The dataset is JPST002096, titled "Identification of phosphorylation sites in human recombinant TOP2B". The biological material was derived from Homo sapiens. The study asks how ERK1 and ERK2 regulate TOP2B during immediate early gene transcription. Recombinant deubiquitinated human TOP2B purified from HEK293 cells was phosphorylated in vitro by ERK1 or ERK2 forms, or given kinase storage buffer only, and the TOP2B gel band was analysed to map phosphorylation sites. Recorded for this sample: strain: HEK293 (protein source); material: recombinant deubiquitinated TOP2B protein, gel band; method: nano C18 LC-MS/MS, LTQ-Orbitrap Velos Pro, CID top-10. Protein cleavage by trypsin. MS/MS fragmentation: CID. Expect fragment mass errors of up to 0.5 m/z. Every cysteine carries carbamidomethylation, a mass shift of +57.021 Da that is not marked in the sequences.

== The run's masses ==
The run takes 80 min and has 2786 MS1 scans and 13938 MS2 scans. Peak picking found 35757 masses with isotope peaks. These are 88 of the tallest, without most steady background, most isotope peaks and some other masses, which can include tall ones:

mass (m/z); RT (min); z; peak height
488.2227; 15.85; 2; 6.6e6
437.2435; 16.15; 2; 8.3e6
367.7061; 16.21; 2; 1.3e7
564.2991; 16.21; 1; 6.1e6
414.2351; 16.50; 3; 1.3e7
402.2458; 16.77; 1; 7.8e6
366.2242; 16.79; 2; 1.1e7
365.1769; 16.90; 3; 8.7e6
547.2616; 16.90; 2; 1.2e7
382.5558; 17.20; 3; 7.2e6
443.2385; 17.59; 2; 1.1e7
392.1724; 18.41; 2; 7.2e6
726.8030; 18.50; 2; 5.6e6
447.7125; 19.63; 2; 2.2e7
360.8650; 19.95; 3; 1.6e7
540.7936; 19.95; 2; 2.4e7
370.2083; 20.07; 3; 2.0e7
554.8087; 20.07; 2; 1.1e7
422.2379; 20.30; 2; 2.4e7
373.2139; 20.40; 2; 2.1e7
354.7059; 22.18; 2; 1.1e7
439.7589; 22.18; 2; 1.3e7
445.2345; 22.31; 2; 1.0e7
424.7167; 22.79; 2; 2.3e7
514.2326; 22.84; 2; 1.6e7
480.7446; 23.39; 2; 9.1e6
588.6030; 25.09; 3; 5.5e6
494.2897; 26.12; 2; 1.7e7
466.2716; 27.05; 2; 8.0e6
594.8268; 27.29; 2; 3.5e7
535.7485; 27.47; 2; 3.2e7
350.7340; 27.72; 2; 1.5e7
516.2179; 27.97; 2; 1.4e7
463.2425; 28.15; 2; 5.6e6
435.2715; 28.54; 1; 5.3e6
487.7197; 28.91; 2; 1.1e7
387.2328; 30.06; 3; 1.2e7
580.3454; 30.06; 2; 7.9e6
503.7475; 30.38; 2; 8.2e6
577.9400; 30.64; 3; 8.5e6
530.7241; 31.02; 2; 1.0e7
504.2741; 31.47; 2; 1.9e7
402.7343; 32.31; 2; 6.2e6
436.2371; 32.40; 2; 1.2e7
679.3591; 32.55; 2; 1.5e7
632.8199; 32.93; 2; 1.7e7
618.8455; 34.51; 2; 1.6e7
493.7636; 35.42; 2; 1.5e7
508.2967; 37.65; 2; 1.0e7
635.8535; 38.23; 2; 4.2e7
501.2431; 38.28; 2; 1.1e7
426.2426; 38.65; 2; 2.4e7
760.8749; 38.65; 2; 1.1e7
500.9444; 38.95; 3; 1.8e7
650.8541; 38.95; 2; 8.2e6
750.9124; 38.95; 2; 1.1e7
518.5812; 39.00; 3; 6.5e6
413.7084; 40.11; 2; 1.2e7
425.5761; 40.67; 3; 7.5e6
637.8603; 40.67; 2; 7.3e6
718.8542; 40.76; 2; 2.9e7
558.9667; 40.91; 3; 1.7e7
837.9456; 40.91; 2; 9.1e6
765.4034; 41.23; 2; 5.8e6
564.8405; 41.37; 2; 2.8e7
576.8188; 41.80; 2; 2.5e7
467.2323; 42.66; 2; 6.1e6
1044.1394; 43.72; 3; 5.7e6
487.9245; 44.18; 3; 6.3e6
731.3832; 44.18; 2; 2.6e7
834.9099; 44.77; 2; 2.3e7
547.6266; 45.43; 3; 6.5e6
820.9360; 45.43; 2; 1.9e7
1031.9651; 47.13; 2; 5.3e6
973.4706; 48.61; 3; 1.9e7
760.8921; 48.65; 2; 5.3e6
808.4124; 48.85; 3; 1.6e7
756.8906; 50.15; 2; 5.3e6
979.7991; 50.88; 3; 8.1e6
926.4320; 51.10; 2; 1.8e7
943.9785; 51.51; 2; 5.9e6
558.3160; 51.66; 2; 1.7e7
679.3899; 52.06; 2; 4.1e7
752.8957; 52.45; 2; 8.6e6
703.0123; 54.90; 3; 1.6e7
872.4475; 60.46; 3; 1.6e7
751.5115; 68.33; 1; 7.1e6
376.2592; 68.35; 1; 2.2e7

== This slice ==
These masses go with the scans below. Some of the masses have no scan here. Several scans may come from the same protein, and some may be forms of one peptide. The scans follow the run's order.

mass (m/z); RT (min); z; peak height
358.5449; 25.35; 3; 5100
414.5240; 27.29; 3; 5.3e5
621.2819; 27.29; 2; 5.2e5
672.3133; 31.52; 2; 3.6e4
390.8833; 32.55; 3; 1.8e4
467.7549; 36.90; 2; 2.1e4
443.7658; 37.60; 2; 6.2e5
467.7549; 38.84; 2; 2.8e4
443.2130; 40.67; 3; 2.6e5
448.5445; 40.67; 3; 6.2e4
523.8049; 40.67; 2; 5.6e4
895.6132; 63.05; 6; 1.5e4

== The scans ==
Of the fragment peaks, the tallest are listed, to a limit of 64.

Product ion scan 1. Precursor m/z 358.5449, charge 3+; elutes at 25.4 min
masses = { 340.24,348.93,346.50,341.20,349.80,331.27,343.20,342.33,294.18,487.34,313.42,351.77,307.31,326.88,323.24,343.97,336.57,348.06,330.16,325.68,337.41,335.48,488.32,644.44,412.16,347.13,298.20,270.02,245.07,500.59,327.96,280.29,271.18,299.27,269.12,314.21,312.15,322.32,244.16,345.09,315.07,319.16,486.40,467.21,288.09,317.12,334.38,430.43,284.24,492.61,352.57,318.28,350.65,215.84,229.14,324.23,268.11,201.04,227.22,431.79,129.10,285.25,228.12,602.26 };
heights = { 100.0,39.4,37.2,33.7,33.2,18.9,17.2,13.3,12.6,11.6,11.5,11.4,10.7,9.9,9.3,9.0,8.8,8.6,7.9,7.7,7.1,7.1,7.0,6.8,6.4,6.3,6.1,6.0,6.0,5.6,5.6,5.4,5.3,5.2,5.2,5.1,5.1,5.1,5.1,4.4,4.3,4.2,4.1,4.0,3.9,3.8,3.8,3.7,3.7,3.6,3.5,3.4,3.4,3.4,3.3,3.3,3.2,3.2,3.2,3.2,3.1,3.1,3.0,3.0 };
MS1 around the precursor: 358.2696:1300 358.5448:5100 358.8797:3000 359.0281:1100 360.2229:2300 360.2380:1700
Candidate peptides: unidentified

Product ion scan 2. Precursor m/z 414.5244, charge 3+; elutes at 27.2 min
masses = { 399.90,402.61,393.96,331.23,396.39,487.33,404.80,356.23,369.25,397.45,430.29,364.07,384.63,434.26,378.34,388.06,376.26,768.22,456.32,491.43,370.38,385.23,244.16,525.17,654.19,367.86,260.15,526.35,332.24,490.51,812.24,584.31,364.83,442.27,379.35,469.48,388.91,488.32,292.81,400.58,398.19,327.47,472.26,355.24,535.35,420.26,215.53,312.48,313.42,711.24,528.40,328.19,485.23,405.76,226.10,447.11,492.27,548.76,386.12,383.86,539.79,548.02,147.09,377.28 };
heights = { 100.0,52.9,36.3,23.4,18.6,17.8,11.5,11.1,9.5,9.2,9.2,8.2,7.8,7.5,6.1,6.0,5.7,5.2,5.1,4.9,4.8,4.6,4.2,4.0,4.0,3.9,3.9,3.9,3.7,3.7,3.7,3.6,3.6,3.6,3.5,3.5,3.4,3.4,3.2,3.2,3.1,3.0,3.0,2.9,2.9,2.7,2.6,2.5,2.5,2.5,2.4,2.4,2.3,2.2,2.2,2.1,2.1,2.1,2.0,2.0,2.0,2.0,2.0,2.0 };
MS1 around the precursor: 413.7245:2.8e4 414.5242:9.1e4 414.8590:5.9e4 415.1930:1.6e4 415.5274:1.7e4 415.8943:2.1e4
Candidate peptides:
1) DKLDETGVALK with an iron(III) ion in place of three protons (+52.911 Da) (unlocalised) [90%]
Protein: DNA topoisomerase 2-beta (TOP2B, Q02880)
Fragment matches:
m/z 147.09: y1+
m/z 226.10: b2-H2O+
m/z 260.15: y2+
m/z 331.23: y3+
m/z 369.25: b6-H2O++
m/z 430.29: y4+
m/z 487.33: y5+
m/z 488.32: y5+ isotope
m/z 525.17: b4+
m/z 654.19: b5+
m/z 812.24: b7+

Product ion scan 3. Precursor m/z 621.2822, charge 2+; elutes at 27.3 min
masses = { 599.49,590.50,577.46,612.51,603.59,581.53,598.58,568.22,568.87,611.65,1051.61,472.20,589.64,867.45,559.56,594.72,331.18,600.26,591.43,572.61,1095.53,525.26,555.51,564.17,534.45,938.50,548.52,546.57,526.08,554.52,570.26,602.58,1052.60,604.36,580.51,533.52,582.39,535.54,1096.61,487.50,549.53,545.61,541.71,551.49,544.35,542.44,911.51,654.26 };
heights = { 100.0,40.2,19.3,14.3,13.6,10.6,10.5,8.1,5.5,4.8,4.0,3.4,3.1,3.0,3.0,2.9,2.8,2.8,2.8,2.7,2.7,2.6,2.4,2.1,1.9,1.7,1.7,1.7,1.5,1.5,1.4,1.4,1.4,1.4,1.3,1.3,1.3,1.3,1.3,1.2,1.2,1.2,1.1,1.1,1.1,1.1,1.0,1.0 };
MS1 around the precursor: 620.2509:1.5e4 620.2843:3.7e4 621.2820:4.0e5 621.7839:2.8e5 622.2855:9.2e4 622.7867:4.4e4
Candidate peptides:
1) DKLDETGVALK with an iron(III) ion in place of three protons (+52.911 Da); the site is not settled [40%]
2) another sequence or form [60%]
Protein: DNA topoisomerase 2-beta (TOP2B, Q02880), if the peptide is right
Fragment matches:
m/z 331.18: y3+
m/z 472.20: b4+
m/z 612.51: p-H2O++
m/z 867.45: y8-H2O+
m/z 1095.53: b10+
m/z 1096.61: b10+ isotope

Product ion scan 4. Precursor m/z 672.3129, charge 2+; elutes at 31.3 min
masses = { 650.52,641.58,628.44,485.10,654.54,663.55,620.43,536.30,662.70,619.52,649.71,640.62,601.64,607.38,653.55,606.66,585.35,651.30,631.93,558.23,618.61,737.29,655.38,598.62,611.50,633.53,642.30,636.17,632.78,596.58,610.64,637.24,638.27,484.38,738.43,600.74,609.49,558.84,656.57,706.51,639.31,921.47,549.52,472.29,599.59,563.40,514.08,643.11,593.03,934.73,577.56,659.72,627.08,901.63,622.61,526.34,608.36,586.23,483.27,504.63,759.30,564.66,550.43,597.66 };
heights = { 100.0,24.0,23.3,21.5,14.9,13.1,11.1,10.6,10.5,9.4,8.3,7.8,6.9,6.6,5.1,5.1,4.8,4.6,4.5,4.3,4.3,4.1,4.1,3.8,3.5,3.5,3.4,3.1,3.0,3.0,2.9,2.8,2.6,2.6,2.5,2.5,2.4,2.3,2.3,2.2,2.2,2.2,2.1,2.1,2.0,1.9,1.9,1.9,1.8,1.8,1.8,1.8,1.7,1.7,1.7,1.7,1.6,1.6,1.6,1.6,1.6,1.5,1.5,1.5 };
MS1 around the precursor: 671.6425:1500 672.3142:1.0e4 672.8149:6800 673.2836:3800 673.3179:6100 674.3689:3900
Candidate peptides:
1) LDKDIVALM(ox)TR, carrying an iron(III) ion in place of three protons (+52.911 Da) at an undetermined site [40%]
2) another sequence or form [60%]
Protein: DNA topoisomerase 2-beta (TOP2B, Q02880), if the peptide is right
Fragment matches:
m/z 536.30: y4+
m/z 607.38: y5+
m/z 608.36: y5+ isotope
m/z 620.43: b5-H2O+
m/z 663.55: p-H2O++
m/z 706.51: y6+
m/z 737.29: b6+
m/z 738.43: b6+ isotope
m/z 921.47: b8+

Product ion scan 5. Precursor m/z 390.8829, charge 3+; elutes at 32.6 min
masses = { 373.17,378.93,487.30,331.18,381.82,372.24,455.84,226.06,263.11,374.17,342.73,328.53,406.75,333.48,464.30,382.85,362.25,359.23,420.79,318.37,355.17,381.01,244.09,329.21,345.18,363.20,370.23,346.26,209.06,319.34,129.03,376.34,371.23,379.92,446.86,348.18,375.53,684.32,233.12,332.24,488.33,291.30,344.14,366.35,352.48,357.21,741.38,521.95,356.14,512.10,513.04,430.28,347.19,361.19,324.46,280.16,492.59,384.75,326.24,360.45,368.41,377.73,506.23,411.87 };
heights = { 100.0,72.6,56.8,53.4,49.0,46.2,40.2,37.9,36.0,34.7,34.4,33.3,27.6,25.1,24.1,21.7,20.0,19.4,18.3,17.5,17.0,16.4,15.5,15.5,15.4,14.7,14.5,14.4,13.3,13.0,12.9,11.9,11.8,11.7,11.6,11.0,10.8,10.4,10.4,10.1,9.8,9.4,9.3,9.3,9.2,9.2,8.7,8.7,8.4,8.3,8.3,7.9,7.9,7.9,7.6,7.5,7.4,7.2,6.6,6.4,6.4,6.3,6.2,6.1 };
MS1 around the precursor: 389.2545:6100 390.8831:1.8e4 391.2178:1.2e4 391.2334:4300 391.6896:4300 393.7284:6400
Candidate peptides:
1) DKLD(-h2o)ETGVALK [35%]
2) D(-h2o)KLDETGVALK [30%]
3) DKLDET(-h2o)GVALK [15%]
4) DKLDE(-h2o)TGVALK [10%]
Localization is not certain.
Protein: DNA topoisomerase 2-beta (TOP2B, Q02880)
Fragment matches for the first candidate:
m/z 129.03: y1-H2O+
m/z 226.06: b2-H2O+
m/z 244.09: b2+ or y5++
m/z 329.21: a3+
m/z 331.18: y3+
m/z 342.73: b6++
m/z 357.21: b3+
m/z 359.23: y7++
m/z 411.87: b8-H2O++
m/z 420.79: b8++
m/z 430.28: y4+
m/z 464.30: y9++
m/z 487.30: y5+
m/z 488.33: y5+ isotope
m/z 684.32: b6+
m/z 741.38: b7+

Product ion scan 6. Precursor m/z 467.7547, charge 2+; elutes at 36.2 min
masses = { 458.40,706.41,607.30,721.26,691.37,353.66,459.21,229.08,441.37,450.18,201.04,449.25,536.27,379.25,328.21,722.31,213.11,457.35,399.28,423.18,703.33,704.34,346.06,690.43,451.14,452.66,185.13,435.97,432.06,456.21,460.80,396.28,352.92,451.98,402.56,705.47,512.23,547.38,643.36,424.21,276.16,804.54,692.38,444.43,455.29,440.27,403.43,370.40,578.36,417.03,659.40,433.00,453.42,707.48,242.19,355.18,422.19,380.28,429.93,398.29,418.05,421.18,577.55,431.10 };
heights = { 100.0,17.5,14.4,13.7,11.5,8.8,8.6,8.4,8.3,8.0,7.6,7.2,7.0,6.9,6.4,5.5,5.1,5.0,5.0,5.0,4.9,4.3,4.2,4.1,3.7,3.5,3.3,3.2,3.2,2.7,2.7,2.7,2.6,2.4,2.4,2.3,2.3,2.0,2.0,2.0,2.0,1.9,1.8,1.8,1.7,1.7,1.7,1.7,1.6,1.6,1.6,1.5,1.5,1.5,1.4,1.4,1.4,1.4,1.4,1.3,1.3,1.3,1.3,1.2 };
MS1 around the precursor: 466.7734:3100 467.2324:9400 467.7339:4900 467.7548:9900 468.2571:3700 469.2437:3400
Candidate peptides:
1) DIVALM(ox)TR [98%]
Protein: DNA topoisomerase 2-beta (TOP2B, Q02880)
Fragment matches:
m/z 201.04: a2+
m/z 229.08: b2+
m/z 328.21: b3+
m/z 353.66: y6++
m/z 399.28: b4+
m/z 423.18: y3+
m/z 424.21: y3+ isotope
m/z 458.40: p-H2O++
m/z 512.23: b5+
m/z 536.27: y4+
m/z 607.30: y5+
m/z 706.41: y6+
m/z 707.48: y6+ isotope

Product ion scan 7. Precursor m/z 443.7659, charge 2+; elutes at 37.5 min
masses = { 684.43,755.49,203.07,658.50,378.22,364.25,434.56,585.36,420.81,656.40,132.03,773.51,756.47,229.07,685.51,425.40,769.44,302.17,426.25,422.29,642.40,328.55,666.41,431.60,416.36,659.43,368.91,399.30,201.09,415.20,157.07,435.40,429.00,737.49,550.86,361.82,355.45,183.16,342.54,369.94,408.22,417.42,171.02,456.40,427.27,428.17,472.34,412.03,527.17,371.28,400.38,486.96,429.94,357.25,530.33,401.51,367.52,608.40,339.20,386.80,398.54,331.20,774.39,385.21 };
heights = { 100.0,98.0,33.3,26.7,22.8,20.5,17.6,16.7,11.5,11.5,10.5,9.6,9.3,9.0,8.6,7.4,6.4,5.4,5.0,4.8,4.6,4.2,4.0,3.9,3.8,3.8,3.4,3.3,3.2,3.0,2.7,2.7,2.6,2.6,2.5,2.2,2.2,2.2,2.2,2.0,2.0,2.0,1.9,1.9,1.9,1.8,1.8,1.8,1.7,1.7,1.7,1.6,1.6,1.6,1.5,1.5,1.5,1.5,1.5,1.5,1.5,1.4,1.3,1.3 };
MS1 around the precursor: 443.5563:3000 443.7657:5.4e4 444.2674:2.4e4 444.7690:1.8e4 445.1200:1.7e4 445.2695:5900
Candidate peptides:
1) LDKDIVAL [99%]
Protein: DNA topoisomerase 2-beta (TOP2B, Q02880) (or a close relative)
Fragment matches:
m/z 132.03: y1+
m/z 201.09: a2+
m/z 203.07: y2+
m/z 229.07: b2+
m/z 302.17: y3+
m/z 378.22: b7++ or y7-H2O++
m/z 415.20: y4+
m/z 434.56: p-H2O++
m/z 585.36: b5+
m/z 656.40: a6+
m/z 658.50: y6+
m/z 659.43: y6+ isotope
m/z 666.41: b6-H2O+
m/z 684.43: b6+
m/z 685.51: b6+ isotope
m/z 737.49: b7-H2O+
m/z 755.49: b7+
m/z 756.47: b7+ isotope
m/z 773.51: y7+
m/z 774.39: y7+ isotope

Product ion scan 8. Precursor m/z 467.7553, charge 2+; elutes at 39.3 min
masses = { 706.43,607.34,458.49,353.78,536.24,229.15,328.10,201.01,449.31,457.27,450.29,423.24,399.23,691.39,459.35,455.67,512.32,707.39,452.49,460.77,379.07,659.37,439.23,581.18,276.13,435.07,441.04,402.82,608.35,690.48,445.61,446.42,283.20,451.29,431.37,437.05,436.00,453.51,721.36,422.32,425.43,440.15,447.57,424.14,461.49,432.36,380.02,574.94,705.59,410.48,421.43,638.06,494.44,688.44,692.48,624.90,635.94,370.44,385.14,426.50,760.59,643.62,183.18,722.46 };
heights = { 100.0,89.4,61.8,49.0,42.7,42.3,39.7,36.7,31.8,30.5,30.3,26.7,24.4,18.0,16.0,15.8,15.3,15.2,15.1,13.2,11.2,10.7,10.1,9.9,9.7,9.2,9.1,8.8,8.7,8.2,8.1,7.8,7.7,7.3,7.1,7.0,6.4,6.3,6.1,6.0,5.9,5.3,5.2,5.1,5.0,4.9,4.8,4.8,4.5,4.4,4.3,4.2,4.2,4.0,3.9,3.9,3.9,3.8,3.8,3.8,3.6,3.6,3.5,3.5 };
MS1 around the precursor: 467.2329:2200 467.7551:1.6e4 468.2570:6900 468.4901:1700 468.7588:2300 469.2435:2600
Same precursor as scan 6, but 3 min later. Shared peaks include that scan's b3+, b4+, b5+, y3+, y4+, y5+, y6+ and y6++.
Candidate peptides:
1) DIVALM(ox)TR [99%]
Protein: DNA topoisomerase 2-beta (TOP2B, Q02880)
Fragment matches:
m/z 201.01: a2+
m/z 229.15: b2+
m/z 276.13: y2+
m/z 328.10: b3+
m/z 353.78: y6++
m/z 399.23: b4+
m/z 423.24: y3+
m/z 424.14: y3+ isotope
m/z 458.49: p-H2O++
m/z 512.32: b5+
m/z 536.24: y4+
m/z 607.34: y5+
m/z 608.35: y5+ isotope
m/z 659.37: b6+
m/z 688.44: y6-H2O+
m/z 706.43: y6+
m/z 707.39: y6+ isotope

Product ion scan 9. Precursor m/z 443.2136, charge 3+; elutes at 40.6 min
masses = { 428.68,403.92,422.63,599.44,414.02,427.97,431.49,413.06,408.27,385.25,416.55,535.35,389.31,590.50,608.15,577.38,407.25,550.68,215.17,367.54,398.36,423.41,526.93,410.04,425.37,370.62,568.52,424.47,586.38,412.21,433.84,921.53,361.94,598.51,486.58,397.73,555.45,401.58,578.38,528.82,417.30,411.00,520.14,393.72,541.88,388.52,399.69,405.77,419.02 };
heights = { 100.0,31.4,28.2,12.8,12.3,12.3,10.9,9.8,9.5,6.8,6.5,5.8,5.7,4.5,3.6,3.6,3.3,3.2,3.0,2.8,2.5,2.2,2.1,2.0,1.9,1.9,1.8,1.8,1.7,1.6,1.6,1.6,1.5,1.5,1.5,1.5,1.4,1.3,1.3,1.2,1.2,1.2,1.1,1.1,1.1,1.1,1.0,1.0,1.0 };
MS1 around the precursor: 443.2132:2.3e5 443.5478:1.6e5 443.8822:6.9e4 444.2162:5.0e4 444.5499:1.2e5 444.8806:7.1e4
Candidate peptides:
1) LDKDIVALMTR and an iron(III) ion in place of three protons (+52.911 Da), position not fixed by the fragments [40%]
2) another sequence or form [60%]
Protein: DNA topoisomerase 2-beta (TOP2B, Q02880), if the peptide is right
Fragment matches:
m/z 389.31: y3-H2O+
m/z 407.25: y3+
m/z 526.93: b9++
m/z 550.68: y9++
m/z 577.38: b10++
m/z 608.15: y10++

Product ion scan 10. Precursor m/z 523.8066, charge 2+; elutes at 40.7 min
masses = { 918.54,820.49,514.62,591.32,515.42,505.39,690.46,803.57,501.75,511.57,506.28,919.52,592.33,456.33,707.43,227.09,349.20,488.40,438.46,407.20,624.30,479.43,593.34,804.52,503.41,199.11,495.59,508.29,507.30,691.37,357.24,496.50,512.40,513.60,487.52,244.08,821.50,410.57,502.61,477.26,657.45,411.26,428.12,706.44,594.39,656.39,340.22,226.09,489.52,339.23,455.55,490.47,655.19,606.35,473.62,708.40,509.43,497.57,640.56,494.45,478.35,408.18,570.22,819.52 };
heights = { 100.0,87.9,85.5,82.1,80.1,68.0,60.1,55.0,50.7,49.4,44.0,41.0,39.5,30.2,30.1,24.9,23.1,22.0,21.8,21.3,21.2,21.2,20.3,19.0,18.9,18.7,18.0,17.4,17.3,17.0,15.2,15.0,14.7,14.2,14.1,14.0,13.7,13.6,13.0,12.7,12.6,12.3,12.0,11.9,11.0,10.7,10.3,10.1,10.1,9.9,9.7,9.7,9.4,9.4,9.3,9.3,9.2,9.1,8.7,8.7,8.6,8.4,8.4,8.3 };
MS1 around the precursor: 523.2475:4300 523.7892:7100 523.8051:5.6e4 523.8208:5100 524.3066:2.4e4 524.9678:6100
Candidate peptides:
1) KDIVALMTR [99%]
Protein: DNA topoisomerase 2-beta (TOP2B, Q02880)
Fragment matches:
m/z 226.09: b2-H2O+
m/z 227.09: b2-NH3+
m/z 244.08: b2+
m/z 339.23: b3-H2O+
m/z 340.22: b3-NH3+
m/z 357.24: b3+
m/z 407.20: y3+
m/z 456.33: b4+
m/z 514.62: p-H2O++
m/z 591.32: y5+
m/z 592.33: y5+ isotope
m/z 640.56: b6+
m/z 690.46: y6+
m/z 691.37: y6+ isotope
m/z 803.57: y7+
m/z 804.52: y7+ isotope
m/z 918.54: y8+
m/z 919.52: y8+ isotope

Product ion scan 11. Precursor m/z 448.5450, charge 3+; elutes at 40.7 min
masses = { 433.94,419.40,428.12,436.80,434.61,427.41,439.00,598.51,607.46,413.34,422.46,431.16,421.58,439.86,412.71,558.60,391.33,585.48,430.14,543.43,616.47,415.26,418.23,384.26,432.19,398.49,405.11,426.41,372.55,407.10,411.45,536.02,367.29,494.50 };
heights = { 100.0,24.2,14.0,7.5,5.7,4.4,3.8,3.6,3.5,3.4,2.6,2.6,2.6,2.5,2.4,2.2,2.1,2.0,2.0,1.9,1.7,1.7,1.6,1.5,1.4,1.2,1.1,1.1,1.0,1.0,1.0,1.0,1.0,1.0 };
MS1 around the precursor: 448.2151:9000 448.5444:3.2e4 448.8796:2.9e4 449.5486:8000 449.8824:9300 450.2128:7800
Candidate peptides:
1) LDKDIVALM(ox)TR + an iron(III) ion in place of three protons (+52.911 Da) (site open) [30%]
2) another sequence or form [70%]
Protein: DNA topoisomerase 2-beta (TOP2B, Q02880), if the peptide is right
Fragment matches: nothing assigned

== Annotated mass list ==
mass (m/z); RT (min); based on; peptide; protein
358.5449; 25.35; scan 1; not assigned; -
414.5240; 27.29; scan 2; DKLDETGVALK with an iron(III) ion in place of three protons (+52.911 Da); the site is not settled; TOP2B
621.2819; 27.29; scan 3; DKLDETGVALK, carrying an iron(III) ion in place of three protons (+52.911 Da) at an undetermined site (only a guess); TOP2B, if the peptide is right
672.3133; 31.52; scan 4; LDKDIVALM(ox)TR plus an iron(III) ion in place of three protons (+52.911 Da), site not determined (only a guess); TOP2B, if the peptide is right
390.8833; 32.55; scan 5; DKLD(-h2o)ETGVALK (site uncertain); TOP2B
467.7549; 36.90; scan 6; DIVALM(ox)TR; TOP2B
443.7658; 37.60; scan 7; LDKDIVAL; TOP2B (or a close relative)
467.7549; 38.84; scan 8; DIVALM(ox)TR; TOP2B
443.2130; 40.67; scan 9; LDKDIVALMTR plus an iron(III) ion in place of three protons (+52.911 Da), site not determined (only a guess); TOP2B, if the peptide is right
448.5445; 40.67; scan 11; LDKDIVALM(ox)TR and an iron(III) ion in place of three protons (+52.911 Da), position not fixed by the fragments (only a guess); TOP2B, if the peptide is right
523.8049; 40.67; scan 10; KDIVALMTR; TOP2B
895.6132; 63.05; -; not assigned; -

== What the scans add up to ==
- Scans 2, 5, 6, 7, 8 and 10: 4 peptides of DNA topoisomerase 2-beta (TOP2B, Q02880). These scans cover residues 252-262 and 298-308 of its 1626 residues. 1 of the peptides could also come from a close relative. Scans 3, 4, 9 and 11 may belong here too.